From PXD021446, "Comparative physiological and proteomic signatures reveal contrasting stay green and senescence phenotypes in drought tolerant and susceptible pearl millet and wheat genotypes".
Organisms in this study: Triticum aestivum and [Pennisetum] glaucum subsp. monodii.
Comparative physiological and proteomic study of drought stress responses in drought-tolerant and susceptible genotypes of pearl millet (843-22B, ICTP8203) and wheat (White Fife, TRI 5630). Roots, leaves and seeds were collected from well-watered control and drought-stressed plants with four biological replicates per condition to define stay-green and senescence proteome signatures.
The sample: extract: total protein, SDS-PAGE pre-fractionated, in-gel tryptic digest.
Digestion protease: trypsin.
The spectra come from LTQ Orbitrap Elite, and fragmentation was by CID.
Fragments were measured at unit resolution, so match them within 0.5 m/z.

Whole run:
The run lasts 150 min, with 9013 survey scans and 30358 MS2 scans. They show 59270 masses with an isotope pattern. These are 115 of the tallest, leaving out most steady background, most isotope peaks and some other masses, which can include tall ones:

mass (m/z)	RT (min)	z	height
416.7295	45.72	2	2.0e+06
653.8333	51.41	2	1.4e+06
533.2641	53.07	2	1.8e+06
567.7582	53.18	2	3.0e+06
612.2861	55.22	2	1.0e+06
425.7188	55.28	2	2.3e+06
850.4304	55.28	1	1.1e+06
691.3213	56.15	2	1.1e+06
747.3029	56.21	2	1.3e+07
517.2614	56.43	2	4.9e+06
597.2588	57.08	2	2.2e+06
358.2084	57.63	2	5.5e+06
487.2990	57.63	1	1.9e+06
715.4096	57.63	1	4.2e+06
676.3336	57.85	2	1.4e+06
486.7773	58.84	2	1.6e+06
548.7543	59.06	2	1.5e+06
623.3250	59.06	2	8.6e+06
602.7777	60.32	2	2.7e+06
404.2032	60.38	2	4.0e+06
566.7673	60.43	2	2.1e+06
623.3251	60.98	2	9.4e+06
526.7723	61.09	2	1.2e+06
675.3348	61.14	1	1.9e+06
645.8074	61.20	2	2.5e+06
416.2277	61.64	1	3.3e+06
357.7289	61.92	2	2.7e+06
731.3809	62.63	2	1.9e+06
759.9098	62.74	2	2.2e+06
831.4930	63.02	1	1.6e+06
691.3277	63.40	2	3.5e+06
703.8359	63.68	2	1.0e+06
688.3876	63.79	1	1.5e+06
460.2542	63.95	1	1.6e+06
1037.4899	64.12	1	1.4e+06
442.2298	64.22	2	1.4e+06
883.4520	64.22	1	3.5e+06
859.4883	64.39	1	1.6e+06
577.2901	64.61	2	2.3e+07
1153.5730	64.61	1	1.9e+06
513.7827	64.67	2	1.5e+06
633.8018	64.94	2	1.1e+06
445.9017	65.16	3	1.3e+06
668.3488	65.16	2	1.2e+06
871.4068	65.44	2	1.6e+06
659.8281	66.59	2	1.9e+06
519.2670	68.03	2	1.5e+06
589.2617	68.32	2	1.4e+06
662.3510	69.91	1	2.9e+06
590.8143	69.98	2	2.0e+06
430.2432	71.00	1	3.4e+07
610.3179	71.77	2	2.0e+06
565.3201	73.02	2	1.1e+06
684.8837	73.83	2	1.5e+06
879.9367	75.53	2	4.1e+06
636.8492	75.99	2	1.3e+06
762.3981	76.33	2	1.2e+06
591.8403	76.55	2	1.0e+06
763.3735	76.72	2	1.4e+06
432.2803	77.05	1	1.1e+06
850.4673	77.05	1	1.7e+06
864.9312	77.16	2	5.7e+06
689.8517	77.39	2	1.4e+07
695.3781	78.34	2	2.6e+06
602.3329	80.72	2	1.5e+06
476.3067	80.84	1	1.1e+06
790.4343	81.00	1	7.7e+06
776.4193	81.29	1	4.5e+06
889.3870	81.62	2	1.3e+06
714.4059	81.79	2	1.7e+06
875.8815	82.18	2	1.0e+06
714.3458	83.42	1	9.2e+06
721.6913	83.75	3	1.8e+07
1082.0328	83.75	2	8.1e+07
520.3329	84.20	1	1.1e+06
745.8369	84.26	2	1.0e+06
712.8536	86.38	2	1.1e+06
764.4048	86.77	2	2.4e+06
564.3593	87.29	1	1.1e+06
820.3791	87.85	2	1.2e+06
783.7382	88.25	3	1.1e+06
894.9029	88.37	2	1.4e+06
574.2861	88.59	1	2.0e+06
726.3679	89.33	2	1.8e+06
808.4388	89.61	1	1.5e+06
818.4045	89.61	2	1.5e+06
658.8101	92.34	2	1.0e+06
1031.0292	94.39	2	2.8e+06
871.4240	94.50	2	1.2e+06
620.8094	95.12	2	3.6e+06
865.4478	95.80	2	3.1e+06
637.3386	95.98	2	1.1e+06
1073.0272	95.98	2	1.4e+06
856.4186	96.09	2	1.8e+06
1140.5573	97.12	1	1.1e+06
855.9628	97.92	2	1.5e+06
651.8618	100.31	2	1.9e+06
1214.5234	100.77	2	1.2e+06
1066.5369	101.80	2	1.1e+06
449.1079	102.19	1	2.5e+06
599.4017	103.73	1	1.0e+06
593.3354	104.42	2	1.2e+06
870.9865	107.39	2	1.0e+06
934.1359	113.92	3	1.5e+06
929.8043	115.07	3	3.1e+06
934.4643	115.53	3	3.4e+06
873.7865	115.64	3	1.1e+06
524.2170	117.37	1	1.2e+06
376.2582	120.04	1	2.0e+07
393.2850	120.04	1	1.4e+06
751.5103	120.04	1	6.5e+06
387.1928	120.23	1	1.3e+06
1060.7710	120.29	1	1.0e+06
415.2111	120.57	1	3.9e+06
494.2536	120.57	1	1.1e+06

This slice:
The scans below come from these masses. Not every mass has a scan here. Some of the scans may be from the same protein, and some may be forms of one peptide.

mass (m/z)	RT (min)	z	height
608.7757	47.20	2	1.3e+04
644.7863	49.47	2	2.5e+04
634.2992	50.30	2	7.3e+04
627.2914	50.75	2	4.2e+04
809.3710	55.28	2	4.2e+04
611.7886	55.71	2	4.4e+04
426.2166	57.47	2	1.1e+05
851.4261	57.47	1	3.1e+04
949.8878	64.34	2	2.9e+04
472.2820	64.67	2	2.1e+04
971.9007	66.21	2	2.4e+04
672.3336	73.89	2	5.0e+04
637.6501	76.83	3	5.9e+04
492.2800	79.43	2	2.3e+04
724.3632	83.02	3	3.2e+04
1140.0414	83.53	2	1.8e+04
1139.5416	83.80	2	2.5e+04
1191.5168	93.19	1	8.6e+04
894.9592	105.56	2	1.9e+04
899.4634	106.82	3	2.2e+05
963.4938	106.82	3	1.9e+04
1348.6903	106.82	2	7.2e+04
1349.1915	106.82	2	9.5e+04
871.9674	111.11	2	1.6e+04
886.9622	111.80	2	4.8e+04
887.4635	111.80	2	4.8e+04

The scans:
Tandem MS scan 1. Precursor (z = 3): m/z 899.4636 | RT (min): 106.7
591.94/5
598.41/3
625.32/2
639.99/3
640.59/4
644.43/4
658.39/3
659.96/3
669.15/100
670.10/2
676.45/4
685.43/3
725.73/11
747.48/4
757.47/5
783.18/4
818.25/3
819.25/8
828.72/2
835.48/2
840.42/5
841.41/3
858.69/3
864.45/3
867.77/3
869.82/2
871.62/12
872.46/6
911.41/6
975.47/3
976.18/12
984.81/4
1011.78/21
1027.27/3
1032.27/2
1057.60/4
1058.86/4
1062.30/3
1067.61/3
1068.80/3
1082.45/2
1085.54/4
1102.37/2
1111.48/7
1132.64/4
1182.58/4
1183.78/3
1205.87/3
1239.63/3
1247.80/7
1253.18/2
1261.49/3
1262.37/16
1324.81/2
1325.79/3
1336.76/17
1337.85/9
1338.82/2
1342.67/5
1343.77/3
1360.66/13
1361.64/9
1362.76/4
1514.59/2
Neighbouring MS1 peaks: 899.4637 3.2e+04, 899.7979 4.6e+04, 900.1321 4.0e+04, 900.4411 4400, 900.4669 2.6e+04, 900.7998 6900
Matched peaks: 644.43 is y5, 757.47 is y6, 871.62 is y7, 1336.76 is y12, 669.15 is y12(2+), 725.73 is y13(2+), 783.18 is y14(2+), 676.45 is b7, 747.48 is b8, 1132.64 is b12, 1360.66 is b14, 658.39 is b7-H2O, 872.46 is y7 iso1, 1337.85 is y12 iso1, 1361.64 is b14 iso1
Candidate sequences:
1. DSTTASLAEANADLPGPTLNLDQLIR - confident

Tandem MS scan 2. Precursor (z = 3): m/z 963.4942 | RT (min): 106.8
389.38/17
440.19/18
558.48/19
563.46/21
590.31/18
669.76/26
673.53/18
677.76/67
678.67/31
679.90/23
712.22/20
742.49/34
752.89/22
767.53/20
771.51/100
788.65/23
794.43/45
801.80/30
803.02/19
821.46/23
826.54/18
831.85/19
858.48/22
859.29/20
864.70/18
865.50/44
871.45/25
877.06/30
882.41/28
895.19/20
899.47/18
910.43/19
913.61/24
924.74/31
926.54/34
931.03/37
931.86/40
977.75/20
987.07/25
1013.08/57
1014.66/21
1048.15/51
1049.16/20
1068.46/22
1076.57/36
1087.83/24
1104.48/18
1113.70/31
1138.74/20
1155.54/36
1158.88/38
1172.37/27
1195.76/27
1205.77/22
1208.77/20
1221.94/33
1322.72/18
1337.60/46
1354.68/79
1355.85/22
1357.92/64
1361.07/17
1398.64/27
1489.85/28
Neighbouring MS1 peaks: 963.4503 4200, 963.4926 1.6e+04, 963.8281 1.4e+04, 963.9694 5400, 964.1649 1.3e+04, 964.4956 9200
Matched peaks: 771.51 is y7, 858.48 is y8, 1354.68 is y13, 677.76 is y13(2+), 742.49 is y14(2+), 913.61 is y17(2+), 1048.15 is y20(2+), 1155.54 is y22(2+), 794.43 is b7, 865.50 is b8, 1357.92 is b26(2+), 1195.76 is y23-H2O(2+), 1355.85 is y13 iso1
Candidate sequences:
1. DYDSVTLAVVDNIEPVAQTSGNAIQLR - fairly confident

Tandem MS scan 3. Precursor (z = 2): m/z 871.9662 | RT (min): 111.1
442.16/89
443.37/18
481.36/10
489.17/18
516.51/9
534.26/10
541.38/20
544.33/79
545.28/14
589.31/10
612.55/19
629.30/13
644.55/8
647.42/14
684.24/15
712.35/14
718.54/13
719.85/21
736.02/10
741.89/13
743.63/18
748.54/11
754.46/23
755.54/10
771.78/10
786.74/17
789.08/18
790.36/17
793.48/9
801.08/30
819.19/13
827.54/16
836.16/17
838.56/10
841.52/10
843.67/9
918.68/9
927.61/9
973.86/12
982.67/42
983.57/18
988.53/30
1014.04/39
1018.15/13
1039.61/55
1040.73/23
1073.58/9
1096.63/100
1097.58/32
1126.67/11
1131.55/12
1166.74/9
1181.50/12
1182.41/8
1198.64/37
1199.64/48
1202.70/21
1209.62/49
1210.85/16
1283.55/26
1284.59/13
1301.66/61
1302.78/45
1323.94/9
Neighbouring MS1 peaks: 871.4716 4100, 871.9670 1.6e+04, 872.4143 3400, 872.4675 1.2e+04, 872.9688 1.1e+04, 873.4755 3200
Matched peaks: 442.16 is y4, 541.38 is y5, 612.55 is y6, 982.67 is y9, 1039.61 is y10, 1096.63 is y11, 1209.62 is y12, 534.26 is b5, 647.42 is b6, 1131.55 is b11, 1202.70 is b12, 1301.66 is b13, 629.30 is b6-H2O, 983.57 is y9 iso1, 1040.73 is y10 iso1, 1097.58 is y11 iso1, 1302.78 is b13 iso1
Candidate sequences:
1. DGTFLLGGPSWAVPLGR - confident

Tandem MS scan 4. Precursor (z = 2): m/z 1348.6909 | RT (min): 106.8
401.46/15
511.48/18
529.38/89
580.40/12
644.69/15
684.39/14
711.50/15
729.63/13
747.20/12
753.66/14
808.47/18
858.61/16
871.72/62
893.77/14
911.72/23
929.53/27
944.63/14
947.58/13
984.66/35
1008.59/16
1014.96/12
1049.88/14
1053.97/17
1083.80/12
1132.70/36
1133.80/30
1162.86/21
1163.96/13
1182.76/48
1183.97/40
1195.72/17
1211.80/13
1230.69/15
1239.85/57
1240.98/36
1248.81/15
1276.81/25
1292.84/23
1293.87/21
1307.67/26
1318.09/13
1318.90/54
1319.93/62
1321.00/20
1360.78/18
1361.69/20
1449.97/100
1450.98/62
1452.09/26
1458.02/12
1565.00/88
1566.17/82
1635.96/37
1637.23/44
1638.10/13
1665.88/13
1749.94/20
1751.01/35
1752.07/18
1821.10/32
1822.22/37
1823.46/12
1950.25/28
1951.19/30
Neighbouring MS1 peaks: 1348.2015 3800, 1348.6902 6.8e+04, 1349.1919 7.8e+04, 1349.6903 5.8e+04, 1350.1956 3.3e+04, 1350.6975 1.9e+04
Same neutral mass as scan 1, at another charge and at about the same time. The peaks in common include that scan's b12, b14 and y7.
Matched peaks: 401.46 is y3, 529.38 is y4, 871.72 is y7, 984.66 is y8, 1182.76 is y10, 1239.85 is y11, 1449.97 is y13, 1565.00 is y14, 1635.96 is y15, 1749.94 is y16, 1821.10 is y17, 1950.25 is y18, 947.58 is b10, 1132.70 is b12, 1360.78 is b14, 511.48 is y4-H2O, 1318.90 is y12-H2O, 858.61 is b9-H2O, 929.53 is b10-H2O, 1230.69 is b13-NH3, 1133.80 is b12 iso1, 1240.98 is y11 iso1, 1450.98 is y13 iso1, 1566.17 is y14 iso1, 1822.22 is y17 iso1, 1951.19 is y18 iso1
Candidate sequences:
1. DSTTASLAEANADLPGPTLNLDQLIR - confident

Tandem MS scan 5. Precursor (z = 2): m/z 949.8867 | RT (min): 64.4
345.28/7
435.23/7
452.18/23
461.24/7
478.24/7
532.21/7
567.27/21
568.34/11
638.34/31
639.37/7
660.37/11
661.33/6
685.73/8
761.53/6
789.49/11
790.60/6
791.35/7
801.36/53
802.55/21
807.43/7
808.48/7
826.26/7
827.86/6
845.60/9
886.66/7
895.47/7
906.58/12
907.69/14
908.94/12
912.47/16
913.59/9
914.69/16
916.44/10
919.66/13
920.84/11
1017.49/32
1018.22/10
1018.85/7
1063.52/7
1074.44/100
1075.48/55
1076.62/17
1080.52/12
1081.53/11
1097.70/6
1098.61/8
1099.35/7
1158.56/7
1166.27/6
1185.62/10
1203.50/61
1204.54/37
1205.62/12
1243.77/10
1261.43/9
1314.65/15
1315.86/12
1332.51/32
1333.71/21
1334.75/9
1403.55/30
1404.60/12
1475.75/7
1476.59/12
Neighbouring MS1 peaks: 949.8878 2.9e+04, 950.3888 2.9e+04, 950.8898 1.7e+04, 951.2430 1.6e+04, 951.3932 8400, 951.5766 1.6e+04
Matched peaks: 452.18 is y3, 638.34 is y5, 801.36 is y6, 1017.49 is y8, 1074.44 is y9, 1203.50 is y10, 1332.51 is y11, 1403.55 is y12, 906.58 is y16(2+), 1098.61 is b11, 1261.43 is b12, 435.23 is y3-NH3, 912.47 is y7-H2O, 478.24 is b5-H2O, 807.43 is b8-H2O, 567.27 is y4 or b6, 639.37 is y5 iso1, 802.55 is y6 iso1, 913.59 is y7-H2O iso1, 1075.48 is y9 iso1, 1204.54 is y10 iso1, 1404.60 is y12 iso1
Candidate sequences:
1. SSSYAAEEGSEYADNYR - confident

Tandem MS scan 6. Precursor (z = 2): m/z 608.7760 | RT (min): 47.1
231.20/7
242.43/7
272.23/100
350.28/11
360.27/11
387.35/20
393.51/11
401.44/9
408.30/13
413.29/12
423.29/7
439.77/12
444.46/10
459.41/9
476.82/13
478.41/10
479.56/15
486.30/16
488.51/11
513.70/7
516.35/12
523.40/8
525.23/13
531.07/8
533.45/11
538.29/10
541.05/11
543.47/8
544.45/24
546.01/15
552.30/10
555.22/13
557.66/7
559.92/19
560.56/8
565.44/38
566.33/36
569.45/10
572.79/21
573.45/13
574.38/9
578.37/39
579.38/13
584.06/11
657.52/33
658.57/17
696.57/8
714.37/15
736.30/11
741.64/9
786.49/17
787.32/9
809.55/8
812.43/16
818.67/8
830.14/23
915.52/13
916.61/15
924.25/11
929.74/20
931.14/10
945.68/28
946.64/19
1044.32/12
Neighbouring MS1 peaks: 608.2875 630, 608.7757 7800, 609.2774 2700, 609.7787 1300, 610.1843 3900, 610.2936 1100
Matched peaks: 272.23 is y2, 387.35 is y3, 486.30 is y4, 657.52 is y6, 786.49 is y7, 915.52 is y8, 573.45 is y10(2+), 560.56 is b5, 413.29 is b4-H2O, 714.37 is b7-NH3, 812.43 is b8-H2O, 658.57 is y6 iso1, 787.32 is y7 iso1
Candidate sequences:
1. ATEEEGNVDPR - confident

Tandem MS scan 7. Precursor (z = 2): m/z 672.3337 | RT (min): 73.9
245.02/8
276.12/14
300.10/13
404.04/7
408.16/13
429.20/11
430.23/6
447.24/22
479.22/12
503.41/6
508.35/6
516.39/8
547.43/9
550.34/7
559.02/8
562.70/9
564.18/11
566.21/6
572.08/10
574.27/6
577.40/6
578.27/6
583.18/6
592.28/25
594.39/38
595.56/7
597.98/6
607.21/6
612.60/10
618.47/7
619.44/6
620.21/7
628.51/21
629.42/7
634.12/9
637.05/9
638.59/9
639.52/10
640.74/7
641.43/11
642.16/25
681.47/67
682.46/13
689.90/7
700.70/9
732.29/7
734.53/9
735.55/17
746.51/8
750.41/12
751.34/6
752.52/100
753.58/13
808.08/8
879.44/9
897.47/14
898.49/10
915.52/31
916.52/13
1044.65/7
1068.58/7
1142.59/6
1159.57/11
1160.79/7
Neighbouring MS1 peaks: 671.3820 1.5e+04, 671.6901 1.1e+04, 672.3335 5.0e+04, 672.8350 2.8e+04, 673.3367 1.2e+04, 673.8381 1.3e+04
Matched peaks: 276.12 is y2, 447.24 is y3, 594.39 is y4, 681.47 is y5, 752.52 is y6, 915.52 is y7, 1044.65 is y8, 1159.57 is y9, 637.05 is y10(2+), 300.10 is b3, 429.20 is b4, 592.28 is b5, 750.41 is b7, 897.47 is b8, 1068.58 is b9, 577.40 is y4-NH3, 734.53 is y6-H2O, 1142.59 is y9-NH3, 574.27 is b5-H2O, 732.29 is b7-H2O, 879.44 is b8-H2O, 595.56 is y4 iso1, 682.46 is y5 iso1, 751.34 is b7 iso1, 753.58 is y6 iso1, 916.52 is y7 iso1
Candidate sequences:
1. ALDEYASFK(+43.01)TR - fairly confident

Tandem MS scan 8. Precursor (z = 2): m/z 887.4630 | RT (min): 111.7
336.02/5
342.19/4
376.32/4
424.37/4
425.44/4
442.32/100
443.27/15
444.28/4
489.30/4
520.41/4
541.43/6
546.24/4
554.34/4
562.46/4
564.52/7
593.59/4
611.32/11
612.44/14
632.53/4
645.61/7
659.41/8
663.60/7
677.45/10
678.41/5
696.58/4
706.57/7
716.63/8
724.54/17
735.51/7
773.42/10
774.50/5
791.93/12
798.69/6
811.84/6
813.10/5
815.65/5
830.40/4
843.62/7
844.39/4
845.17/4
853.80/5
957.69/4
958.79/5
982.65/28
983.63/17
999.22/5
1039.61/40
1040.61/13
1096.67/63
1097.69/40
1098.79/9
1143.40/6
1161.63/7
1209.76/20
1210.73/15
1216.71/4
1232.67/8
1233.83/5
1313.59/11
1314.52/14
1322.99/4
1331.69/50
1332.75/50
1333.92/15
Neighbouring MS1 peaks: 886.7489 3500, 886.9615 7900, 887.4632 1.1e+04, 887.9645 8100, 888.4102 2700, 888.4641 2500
Matched peaks: 442.32 is y4, 541.43 is y5, 612.44 is y6, 982.65 is y9, 1039.61 is y10, 520.41 is y10(2+), 1096.67 is y11, 1209.76 is y12, 735.51 is y14(2+), 677.45 is b6, 1161.63 is b11, 1232.67 is b12, 1331.69 is b13, 424.37 is y4-H2O, 791.93 is y15-H2O(2+), 546.24 is b5-H2O, 659.41 is b6-H2O, 773.42 is b8-H2O, 1313.59 is b13-H2O, 443.27 is y4 iso1, 678.41 is b6 iso1, 774.50 is b8-H2O iso1, 983.63 is y9 iso1, 1040.61 is y10 iso1, 1097.69 is y11 iso1, 1210.73 is y12 iso1, 1233.83 is b12 iso1, 1332.75 is b13 iso1
Candidate sequences:
1. DGMFLLGGPSWAVPLGR selected as M+1 - confident

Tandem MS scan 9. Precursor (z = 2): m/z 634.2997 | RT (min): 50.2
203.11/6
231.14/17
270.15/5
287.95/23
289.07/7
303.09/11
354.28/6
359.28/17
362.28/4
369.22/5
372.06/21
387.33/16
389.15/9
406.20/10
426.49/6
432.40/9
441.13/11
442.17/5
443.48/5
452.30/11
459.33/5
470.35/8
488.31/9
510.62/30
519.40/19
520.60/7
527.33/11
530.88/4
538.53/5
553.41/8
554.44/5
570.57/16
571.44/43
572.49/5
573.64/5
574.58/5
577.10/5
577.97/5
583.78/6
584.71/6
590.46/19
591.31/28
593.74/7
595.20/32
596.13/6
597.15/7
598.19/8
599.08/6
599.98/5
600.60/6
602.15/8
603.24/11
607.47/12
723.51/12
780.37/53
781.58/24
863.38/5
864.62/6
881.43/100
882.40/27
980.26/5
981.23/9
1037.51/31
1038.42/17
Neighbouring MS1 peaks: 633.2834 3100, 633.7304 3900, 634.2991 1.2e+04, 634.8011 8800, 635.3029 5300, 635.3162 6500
Matched peaks: 303.09 is y2, 595.20 is y4, 723.51 is y5, 362.28 is y5(2+), 780.37 is y6, 881.43 is y7, 441.13 is y7(2+), 1037.51 is y9, 519.40 is y9(2+), 583.78 is y10(2+), 231.14 is b2, 287.95 is b3, 387.33 is b4, 488.31 is b5, 863.38 is y7-H2O, 270.15 is b3-H2O, 369.22 is b4-H2O, 470.35 is b5-H2O, 527.33 is b6-H2O, 203.11 is a2, 359.28 is a4, 432.40 is y3 or y7-H2O(2+), 596.13 is y4 iso1, 882.40 is y7 iso1, 1038.42 is y9 iso1
Candidate sequences:
1. TEGVTGQYEQR - confident

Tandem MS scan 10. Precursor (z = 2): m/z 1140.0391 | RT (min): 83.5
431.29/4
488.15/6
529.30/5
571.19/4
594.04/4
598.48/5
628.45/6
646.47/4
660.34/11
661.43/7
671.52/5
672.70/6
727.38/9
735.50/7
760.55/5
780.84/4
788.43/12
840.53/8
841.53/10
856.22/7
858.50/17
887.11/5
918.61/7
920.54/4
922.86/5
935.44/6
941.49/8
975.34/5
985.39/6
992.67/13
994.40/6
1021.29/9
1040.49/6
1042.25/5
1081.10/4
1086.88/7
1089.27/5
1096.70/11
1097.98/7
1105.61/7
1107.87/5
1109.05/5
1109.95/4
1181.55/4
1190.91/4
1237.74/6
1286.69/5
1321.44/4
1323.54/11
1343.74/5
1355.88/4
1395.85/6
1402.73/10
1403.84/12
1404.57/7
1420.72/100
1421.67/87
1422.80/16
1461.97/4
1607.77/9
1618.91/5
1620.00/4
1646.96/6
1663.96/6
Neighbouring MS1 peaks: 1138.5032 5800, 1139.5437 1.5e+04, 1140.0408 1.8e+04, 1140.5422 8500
Matched peaks: 488.15 is y4, 660.34 is y6, 788.43 is y8, 935.44 is y9, 992.67 is y10, 1323.54 is y13, 1420.72 is y14, 1040.49 is y20(2+), 858.50 is b8, 1286.69 is b12, 1343.74 is b13, 1618.91 is b16, 1402.73 is y14-H2O, 840.53 is b8-H2O, 841.53 is b8-NH3, 1421.67 is y14 iso1, 1620.00 is b16 iso1
Candidate sequences:
1. VVISESGWPSDEGFGATAQNAR selected as M+1 - confident

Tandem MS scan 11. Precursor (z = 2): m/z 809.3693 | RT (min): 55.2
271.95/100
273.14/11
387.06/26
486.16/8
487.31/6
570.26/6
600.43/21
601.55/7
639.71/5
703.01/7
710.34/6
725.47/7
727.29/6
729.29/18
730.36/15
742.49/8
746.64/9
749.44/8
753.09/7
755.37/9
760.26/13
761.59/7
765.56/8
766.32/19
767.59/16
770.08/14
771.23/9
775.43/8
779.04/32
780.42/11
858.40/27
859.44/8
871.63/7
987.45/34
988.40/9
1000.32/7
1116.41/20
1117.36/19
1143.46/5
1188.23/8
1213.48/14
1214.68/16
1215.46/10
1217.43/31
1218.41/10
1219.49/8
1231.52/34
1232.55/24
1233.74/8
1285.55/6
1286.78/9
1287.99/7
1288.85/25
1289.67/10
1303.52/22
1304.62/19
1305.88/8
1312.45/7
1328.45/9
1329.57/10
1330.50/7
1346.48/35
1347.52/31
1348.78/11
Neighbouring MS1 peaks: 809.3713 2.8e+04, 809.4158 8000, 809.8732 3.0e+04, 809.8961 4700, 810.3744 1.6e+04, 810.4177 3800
Matched peaks: 271.95 is y2, 387.06 is y3, 486.16 is y4, 729.29 is y6, 858.40 is y7, 987.45 is y8, 1116.41 is y9, 1217.43 is y10, 760.26 is b7, 1231.52 is b11, 1346.48 is b12, 1000.32 is b9-H2O, 1213.48 is b11-H2O, 1328.45 is b12-H2O, 1329.57 is b12-NH3, 600.43 is y10-H2O(2+) or y5, 859.44 is y7 iso1, 988.40 is y8 iso1, 1218.41 is y10 iso1, 1232.55 is b11 iso1, 1330.50 is b12-NH3 iso1, 1347.52 is b12 iso1
Candidate sequences:
1. ASK(+43.01)ATEEEENVDPR - fairly confident

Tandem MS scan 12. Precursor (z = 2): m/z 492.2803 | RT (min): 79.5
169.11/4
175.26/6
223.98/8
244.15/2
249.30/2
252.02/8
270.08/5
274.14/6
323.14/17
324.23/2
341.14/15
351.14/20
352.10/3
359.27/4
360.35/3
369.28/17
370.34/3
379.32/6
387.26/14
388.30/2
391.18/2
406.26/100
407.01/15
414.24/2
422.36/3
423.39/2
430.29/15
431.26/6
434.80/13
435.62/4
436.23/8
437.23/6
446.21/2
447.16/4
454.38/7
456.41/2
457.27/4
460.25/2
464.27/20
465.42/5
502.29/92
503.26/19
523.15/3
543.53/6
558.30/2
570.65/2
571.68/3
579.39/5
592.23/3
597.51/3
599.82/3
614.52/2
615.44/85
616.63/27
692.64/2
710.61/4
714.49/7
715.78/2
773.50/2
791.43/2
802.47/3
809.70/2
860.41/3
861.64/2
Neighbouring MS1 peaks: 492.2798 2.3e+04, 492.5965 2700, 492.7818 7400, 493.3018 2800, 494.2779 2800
Matched peaks: 175.26 is y1, 274.14 is y2, 387.26 is y3, 502.29 is y4, 615.44 is y5, 714.49 is y6, 406.26 is y7(2+), 434.80 is y8(2+), 270.08 is b3, 351.14 is b4-H2O, 464.27 is b5-H2O, 579.39 is b6-H2O, 791.43 is b8-H2O, 252.02 is y4(2+) or b3-H2O, 369.28 is b4 or y3-H2O, 352.10 is b4-H2O iso1, 388.30 is y3 iso1, 465.42 is b5-H2O iso1, 503.26 is y4 iso1, 616.63 is y5 iso1
Candidate sequences:
1. DGPVLDIVR - confident

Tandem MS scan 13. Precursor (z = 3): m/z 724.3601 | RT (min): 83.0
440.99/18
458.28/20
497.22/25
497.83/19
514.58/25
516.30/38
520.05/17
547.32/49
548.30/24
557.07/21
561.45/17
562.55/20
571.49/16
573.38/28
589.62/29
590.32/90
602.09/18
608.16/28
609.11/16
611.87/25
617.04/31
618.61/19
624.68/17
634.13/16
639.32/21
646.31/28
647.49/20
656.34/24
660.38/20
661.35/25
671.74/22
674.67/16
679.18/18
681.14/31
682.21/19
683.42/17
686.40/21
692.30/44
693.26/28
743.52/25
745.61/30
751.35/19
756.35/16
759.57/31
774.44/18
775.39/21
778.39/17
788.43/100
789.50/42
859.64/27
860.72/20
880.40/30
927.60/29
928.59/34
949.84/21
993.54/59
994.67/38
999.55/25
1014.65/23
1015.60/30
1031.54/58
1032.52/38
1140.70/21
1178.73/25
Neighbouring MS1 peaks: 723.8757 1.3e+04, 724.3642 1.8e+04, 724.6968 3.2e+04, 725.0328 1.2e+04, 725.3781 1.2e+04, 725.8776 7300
Matched peaks: 458.28 is y4, 573.38 is y5, 788.43 is y7, 859.64 is y8, 1031.54 is y10, 516.30 is y10(2+), 1178.73 is y11, 646.31 is y12(2+), 751.35 is b7, 880.40 is b8, 993.54 is b9, 692.30 is b13(2+), 789.50 is y7 iso1, 994.67 is b9 iso1, 1032.52 is y10 iso1
Candidate sequences:
1. GLLHSDQELFN(+0.98)GASQDALVR - fairly confident

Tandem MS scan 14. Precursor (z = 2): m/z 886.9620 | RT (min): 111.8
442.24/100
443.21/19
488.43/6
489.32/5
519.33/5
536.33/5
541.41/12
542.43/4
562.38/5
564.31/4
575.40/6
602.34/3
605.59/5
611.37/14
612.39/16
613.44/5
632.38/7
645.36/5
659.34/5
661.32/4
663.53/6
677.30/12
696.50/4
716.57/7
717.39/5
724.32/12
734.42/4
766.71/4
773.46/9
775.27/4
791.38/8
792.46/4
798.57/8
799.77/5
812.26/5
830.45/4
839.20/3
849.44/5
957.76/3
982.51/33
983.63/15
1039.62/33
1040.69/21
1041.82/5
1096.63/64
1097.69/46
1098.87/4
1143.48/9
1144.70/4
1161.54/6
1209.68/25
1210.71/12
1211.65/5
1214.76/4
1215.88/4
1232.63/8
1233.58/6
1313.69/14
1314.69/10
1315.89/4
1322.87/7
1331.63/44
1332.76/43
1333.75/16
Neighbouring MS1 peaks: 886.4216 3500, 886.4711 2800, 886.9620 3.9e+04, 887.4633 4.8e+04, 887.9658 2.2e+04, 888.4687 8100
Matched peaks: 442.24 is y4, 541.41 is y5, 612.39 is y6, 798.57 is y7, 982.51 is y9, 1039.62 is y10, 1096.63 is y11, 1209.68 is y12, 1322.87 is y13, 564.31 is b5, 677.30 is b6, 734.42 is b7, 791.38 is b8, 1161.54 is b11, 1232.63 is b12, 1331.63 is b13, 659.34 is b6-H2O, 773.46 is b8-H2O, 1143.48 is b11-H2O, 1313.69 is b13-H2O, 536.33 is a5, 443.21 is y4 iso1, 542.43 is y5 iso1, 613.44 is y6 iso1, 792.46 is b8 iso1, 799.77 is y7 iso1, 983.63 is y9 iso1, 1040.69 is y10 iso1, 1097.69 is y11 iso1, 1210.71 is y12 iso1, 1233.58 is b12 iso1, 1314.69 is b13-H2O iso1, 1332.76 is b13 iso1
Candidate sequences:
1. DGMFLLGGPSWAVPLGR - confident

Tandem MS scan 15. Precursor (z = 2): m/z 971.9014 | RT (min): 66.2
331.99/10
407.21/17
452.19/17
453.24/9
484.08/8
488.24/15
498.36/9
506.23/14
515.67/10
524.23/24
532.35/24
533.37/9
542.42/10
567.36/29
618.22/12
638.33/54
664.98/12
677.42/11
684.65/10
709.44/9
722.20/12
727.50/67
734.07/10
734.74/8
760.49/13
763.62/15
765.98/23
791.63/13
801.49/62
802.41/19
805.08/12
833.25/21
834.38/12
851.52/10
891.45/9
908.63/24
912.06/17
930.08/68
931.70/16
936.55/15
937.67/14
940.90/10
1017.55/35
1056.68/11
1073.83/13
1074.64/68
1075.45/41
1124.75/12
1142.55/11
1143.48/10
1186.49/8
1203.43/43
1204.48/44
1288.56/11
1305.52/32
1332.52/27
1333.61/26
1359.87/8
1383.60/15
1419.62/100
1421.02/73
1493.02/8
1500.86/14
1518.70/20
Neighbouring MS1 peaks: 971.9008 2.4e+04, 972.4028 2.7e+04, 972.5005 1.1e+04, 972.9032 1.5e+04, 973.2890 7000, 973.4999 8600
Matched peaks: 452.19 is y3, 567.36 is y4, 638.33 is y5, 801.49 is y6, 1017.55 is y8, 1074.64 is y9, 1203.43 is y10, 1332.52 is y11, 1419.62 is y12, 1518.70 is y13, 524.23 is b5, 1142.55 is b11, 1305.52 is b12, 1186.49 is y10-NH3, 407.21 is b4-H2O, 506.23 is b5-H2O, 722.20 is b7-H2O, 851.52 is b8-H2O, 802.41 is y6 iso1, 1075.45 is y9 iso1, 1333.61 is y11 iso1
Candidate sequences:
1. SSSYVSEEGSEYADNYR - confident

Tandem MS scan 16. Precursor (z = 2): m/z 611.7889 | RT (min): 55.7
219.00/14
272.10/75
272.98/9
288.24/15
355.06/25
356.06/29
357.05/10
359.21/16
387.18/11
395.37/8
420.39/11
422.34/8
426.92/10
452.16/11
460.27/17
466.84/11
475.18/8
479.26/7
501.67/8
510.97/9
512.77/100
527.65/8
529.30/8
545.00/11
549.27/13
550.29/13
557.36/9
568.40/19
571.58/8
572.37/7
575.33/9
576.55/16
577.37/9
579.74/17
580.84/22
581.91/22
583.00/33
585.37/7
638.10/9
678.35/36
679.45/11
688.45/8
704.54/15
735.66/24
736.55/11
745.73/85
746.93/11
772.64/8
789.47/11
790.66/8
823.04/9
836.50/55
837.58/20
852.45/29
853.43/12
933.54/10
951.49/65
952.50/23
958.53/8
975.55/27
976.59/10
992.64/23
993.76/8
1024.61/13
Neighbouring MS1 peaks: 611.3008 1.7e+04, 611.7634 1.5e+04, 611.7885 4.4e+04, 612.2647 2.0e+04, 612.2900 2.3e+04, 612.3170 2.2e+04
Matched peaks: 272.10 is y2, 550.29 is y4, 678.35 is y5, 836.50 is y7, 992.64 is y9, 288.24 is b3, 951.49 is b9, 975.55 is y9-NH3, 933.54 is b9-H2O, 359.21 is a4 or y6-H2O(2+), 387.18 is y3 or b4, 679.45 is y5 iso1, 837.58 is y7 iso1, 952.50 is b9 iso1, 976.59 is y9-NH3 iso1, 993.76 is y9 iso1
Candidate sequences:
1. TEGVTGQYDPR - confident

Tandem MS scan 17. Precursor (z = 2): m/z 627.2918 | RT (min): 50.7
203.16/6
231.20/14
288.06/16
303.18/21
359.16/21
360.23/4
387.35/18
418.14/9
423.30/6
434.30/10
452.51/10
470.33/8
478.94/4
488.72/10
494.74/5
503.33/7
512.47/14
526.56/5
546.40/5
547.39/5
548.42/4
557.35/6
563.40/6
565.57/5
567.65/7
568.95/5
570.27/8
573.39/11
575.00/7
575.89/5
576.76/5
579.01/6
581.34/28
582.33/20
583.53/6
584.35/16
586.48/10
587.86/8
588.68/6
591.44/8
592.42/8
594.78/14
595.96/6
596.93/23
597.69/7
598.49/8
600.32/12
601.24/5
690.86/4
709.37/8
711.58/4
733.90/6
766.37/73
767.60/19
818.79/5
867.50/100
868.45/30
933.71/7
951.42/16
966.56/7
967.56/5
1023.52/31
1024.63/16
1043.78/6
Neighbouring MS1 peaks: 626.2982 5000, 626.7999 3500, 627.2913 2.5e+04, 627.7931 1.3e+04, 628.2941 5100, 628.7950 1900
Matched peaks: 303.18 is y2, 418.14 is y3, 581.34 is y4, 709.37 is y5, 766.37 is y6, 867.50 is y7, 434.30 is y7(2+), 966.56 is y8, 1023.52 is y9, 512.47 is y9(2+), 576.76 is y10(2+), 231.20 is b2, 288.06 is b3, 387.35 is b4, 951.42 is b9, 563.40 is y4-H2O, 470.33 is b5-H2O, 203.16 is a2, 359.16 is a4, 868.45 is y7 iso1, 967.56 is y8 iso1, 1024.63 is y9 iso1
Candidate sequences:
1. TEGVTGQYDQR - confident

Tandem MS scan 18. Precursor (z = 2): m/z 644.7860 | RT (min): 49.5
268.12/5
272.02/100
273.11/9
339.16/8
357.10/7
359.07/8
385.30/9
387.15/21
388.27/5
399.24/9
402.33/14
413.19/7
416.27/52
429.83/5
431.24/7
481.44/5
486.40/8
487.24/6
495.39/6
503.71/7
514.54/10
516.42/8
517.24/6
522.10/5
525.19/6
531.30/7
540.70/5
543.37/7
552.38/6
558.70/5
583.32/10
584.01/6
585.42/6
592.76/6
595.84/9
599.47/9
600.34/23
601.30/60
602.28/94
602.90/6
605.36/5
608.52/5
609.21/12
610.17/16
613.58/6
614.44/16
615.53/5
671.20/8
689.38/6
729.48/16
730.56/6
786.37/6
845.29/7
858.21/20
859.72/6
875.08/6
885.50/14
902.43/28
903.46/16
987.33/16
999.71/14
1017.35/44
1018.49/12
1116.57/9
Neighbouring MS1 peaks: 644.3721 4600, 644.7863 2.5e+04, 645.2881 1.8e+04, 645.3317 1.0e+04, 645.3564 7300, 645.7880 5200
Relative to scan 11, the neutral mass is about 329.17 Da lighter. Shared peaks include that scan's y2, y3, y4, y6, y7, y8 and y9. Shifted by that mass: scan 11's b7 to 431.24 (b4 here), b11 to 902.43 (b8 here), b12 to 1017.35 (b9 here).
Matched peaks: 272.02 is y2, 387.15 is y3, 486.40 is y4, 600.34 is y5, 729.48 is y6, 858.21 is y7, 429.83 is y7(2+), 987.33 is y8, 1116.57 is y9, 558.70 is y9(2+), 609.21 is y10(2+), 431.24 is b4, 689.38 is b6, 902.43 is b8, 1017.35 is b9, 583.32 is y5-NH3, 413.19 is b4-H2O, 671.20 is b6-H2O, 786.37 is b7-NH3, 388.27 is y3 iso1, 730.56 is y6 iso1, 903.46 is b8 iso1, 1018.49 is b9 iso1
Candidate sequences:
1. ATEEEENVDPR - confident

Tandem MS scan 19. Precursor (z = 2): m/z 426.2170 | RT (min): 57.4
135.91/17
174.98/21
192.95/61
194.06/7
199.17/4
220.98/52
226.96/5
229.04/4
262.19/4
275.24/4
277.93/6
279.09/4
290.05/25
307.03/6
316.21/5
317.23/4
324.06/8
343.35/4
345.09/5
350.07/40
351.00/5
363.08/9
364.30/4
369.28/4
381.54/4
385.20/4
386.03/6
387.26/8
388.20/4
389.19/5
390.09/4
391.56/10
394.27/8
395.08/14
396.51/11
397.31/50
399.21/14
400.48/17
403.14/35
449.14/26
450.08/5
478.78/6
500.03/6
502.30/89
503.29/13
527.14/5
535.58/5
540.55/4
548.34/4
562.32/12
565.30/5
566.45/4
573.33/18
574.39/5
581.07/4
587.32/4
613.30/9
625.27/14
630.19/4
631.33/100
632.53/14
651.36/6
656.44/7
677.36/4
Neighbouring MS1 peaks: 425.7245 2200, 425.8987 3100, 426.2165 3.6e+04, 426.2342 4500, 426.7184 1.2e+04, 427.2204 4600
Matched peaks: 174.98 is y1, 290.05 is y2, 403.14 is y3, 502.30 is y4, 631.33 is y5, 220.98 is b2, 350.07 is b3, 449.14 is b4, 562.32 is b5, 677.36 is b6, 385.20 is y3-H2O, 613.30 is y5-H2O, 192.95 is a2, 135.91 is immonium Y, 351.00 is b3 iso1, 450.08 is b4 iso1, 503.29 is y4 iso1, 632.53 is y5 iso1
Candidate sequences:
1. GYEVIDR - confident

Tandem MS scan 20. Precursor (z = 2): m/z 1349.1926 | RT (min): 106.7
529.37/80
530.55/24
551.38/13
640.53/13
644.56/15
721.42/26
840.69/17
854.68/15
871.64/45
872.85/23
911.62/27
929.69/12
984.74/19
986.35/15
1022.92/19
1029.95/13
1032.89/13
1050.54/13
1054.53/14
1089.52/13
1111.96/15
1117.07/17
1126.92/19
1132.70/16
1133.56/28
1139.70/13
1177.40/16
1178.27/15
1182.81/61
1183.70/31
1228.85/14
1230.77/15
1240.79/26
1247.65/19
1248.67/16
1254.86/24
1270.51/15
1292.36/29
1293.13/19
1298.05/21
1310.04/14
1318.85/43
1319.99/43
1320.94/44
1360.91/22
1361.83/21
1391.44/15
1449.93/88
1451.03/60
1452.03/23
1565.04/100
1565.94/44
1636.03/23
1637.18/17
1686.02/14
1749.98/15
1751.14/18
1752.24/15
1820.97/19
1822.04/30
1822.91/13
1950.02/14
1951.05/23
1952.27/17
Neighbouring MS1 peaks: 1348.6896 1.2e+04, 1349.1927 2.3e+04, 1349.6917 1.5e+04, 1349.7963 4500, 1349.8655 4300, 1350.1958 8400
Matched peaks: 529.37 is y4, 644.56 is y5, 871.64 is y7, 984.74 is y8, 1182.81 is y10, 1449.93 is y13, 1565.04 is y14, 1636.03 is y15, 1749.98 is y16, 1820.97 is y17, 1950.02 is y18, 1132.70 is b12, 1247.65 is b13, 1318.85 is y12-H2O, 530.55 is y4 iso1, 1183.70 is y10 iso1, 1248.67 is b13 iso1, 1319.99 is y12-H2O iso1, 1451.03 is y13 iso1, 1565.94 is y14 iso1, 1637.18 is y15 iso1, 1751.14 is y16 iso1
Candidate sequences:
1. DSTTASLAEANADLPGPTLNLDQLIR selected as M+1 - fairly confident

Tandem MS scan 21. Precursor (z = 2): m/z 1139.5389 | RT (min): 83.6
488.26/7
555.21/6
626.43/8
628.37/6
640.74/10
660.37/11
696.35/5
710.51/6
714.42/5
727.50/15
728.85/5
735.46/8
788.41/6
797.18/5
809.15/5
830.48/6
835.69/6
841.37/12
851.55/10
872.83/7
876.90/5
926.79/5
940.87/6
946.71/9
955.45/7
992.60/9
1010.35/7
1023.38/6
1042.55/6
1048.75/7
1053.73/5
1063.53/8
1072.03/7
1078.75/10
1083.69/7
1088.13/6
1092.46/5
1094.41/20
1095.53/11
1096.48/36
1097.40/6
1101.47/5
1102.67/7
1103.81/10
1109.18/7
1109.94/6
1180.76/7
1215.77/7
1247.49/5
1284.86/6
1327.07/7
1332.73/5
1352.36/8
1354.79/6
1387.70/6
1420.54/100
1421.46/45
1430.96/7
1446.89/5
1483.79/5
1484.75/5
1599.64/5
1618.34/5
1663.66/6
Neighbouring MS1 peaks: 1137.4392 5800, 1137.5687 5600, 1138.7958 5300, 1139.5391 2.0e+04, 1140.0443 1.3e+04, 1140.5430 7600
Matched peaks: 488.26 is y4, 660.37 is y6, 788.41 is y8, 992.60 is y10, 1420.54 is y14, 1663.66 is y16, 955.45 is b9, 1042.55 is b10, 714.42 is y7-NH3, 841.37 is b8-NH3, 830.48 is a8, 1421.46 is y14 iso1
Candidate sequences:
1. VVISESGWPSDEGFGATAQNAR - fairly confident

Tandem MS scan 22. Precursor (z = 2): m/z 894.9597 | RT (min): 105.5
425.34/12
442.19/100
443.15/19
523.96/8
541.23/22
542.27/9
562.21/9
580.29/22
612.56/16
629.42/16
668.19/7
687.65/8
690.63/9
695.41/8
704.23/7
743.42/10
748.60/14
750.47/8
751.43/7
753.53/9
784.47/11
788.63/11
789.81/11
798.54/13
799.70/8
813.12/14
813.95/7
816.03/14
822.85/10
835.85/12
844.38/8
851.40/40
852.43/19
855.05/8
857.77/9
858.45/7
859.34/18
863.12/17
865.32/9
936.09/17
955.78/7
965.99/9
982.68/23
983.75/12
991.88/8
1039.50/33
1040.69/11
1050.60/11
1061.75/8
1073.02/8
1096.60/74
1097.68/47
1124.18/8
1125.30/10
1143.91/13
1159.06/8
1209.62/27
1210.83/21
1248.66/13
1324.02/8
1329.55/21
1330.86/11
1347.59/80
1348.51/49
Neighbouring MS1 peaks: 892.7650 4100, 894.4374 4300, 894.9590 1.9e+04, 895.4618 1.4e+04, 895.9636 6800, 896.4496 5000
Compared with scan 14, this peptide measures about 16.00 Da heavier. The peaks in common include that scan's y4, y5, y6, y7, y9, y10, y11 and y12. Moved by the same mass: scan 14's b5 to 580.29, b7 to 750.47, b12 to 1248.66, b13 to 1347.59.
Matched peaks: 442.19 is y4, 541.23 is y5, 612.56 is y6, 798.54 is y7, 982.68 is y9, 1039.50 is y10, 1096.60 is y11, 1209.62 is y12, 580.29 is b5, 750.47 is b7, 1248.66 is b12, 1347.59 is b13, 562.21 is b5-H2O, 1329.55 is b13-H2O, 443.15 is y4 iso1, 542.27 is y5 iso1, 799.70 is y7 iso1, 983.75 is y9 iso1, 1040.69 is y10 iso1, 1097.68 is y11 iso1, 1348.51 is b13 iso1
Candidate sequences:
1. DGM(+15.99)FLLGGPSWAVPLGR - confident

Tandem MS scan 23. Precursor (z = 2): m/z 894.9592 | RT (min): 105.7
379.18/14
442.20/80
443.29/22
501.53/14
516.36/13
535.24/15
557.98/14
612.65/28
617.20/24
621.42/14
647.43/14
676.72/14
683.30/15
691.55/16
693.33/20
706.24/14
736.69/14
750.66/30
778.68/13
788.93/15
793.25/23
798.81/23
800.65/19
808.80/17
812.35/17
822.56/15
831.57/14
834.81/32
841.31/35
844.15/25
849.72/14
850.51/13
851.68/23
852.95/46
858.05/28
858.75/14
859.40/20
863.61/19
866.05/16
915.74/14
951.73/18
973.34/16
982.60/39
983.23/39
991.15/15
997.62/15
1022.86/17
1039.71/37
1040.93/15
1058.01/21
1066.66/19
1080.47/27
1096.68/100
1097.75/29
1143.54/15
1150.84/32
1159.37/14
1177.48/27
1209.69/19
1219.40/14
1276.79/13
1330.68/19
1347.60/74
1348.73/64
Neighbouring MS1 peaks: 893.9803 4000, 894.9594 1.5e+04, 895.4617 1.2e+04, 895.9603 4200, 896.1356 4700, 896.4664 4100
The same precursor as scan 22 and at about the same time. The peaks in common include scan 22's b13, y4, y6, y9, y10, y11 and y12.
Matched peaks: 442.20 is y4, 612.65 is y6, 982.60 is y9, 1039.71 is y10, 1096.68 is y11, 1209.69 is y12, 693.33 is b6, 1177.48 is b11, 1347.60 is b13, 443.29 is y4 iso1, 1097.75 is y11 iso1, 1348.73 is b13 iso1
Candidate sequences:
1. DGM(+15.99)FLLGGPSWAVPLGR - confident

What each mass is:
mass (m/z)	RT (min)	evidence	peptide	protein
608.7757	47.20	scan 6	ATEEEGNVDPR	a variant or close relative of 26S proteasome non-ATPase regulatory subunit 1 homolog (A0A7H4LM40)
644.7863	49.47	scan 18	ATEEEENVDPR	26S proteasome non-ATPase regulatory subunit 1 homolog (A0A7H4LM40)
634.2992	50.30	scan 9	TEGVTGQYEQR	C2 domain-containing protein (A0A9R1G1W5)
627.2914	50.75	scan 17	TEGVTGQYDQR	a variant or close relative of C2 domain-containing protein (A0A9R1G1W5)
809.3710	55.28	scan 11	ASK(+43.01)ATEEEENVDPR	26S proteasome non-ATPase regulatory subunit 1 homolog (A0A7H4LM40)
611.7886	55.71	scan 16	TEGVTGQYDPR	C2 domain-containing protein (A0A9R1G1W5)
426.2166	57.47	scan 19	GYEVIDR	Peroxidase (A0A9R1MBS5)
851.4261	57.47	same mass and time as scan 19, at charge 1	GYEVIDR	Peroxidase (A0A9R1MBS5)
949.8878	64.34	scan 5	SSSYAAEEGSEYADNYR	Uncharacterized protein (A0A9R1G900)
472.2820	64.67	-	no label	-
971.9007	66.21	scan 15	SSSYVSEEGSEYADNYR	Uncharacterized protein (A0A9R1G900)
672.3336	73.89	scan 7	ALDEYASFK(+43.01)TR	26S proteasome non-ATPase regulatory subunit 1 homolog (A0A7H4LM40)
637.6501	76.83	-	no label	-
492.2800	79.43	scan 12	DGPVLDIVR	Protein argonaute 2 (A0A9R1E457)
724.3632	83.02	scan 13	GLLHSDQELFN(+0.98)GASQDALVR	Peroxidase (A0A9R1MBS5)
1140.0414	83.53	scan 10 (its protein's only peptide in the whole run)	VVISESGWPSDEGFGATAQNAR selected as M+1	Glucan endo-1,3-beta-glucosidase GII,putative, expressed (A0A9R1JXA9) (rests on one peptide)
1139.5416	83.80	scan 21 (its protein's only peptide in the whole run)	VVISESGWPSDEGFGATAQNAR	Glucan endo-1,3-beta-glucosidase GII,putative, expressed (A0A9R1JXA9) (rests on one peptide)
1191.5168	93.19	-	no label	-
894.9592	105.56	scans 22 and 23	DGM(+15.99)FLLGGPSWAVPLGR	Peroxidase (A0A9R1MBS5)
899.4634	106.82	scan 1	DSTTASLAEANADLPGPTLNLDQLIR	Peroxidase (A0A9R1MBS5)
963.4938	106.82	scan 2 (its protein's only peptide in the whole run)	DYDSVTLAVVDNIEPVAQTSGNAIQLR	Secretory protein (Q41523) (rests on one peptide)
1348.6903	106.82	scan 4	DSTTASLAEANADLPGPTLNLDQLIR	Peroxidase (A0A9R1MBS5)
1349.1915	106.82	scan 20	DSTTASLAEANADLPGPTLNLDQLIR selected as M+1	Peroxidase (A0A9R1MBS5)
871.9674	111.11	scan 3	DGTFLLGGPSWAVPLGR	a variant or close relative of Peroxidase (A0A9R1MBS5)
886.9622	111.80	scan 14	DGMFLLGGPSWAVPLGR	Peroxidase (A0A9R1MBS5)
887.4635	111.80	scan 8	DGMFLLGGPSWAVPLGR selected as M+1	Peroxidase (A0A9R1MBS5)

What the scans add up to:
- Scans 1, 3, 4, 8, 13, 14, 19, 20, 22 and 23: 5 peptides of Peroxidase (CFC21_104957, A0A9R1MBS5, Triticum aestivum) or of its close relatives.
- Scans 5 and 15: 2 peptides of Uncharacterized protein (CFC21_052013, A0A9R1G900, Triticum aestivum). These scans cover residues 213-246 of its 274 residues.
- Scans 6, 7, 11 and 18: 4 peptides of 26S proteasome non-ATPase regulatory subunit 1 homolog (CAMPLR22A2D_LOCUS4300, A0A7H4LM40, Triticum aestivum) or of its close relatives.
- Scans 9, 16 and 17: 3 peptides of C2 domain-containing protein (CFC21_048796, A0A9R1G1W5, Triticum aestivum) or of its close relatives.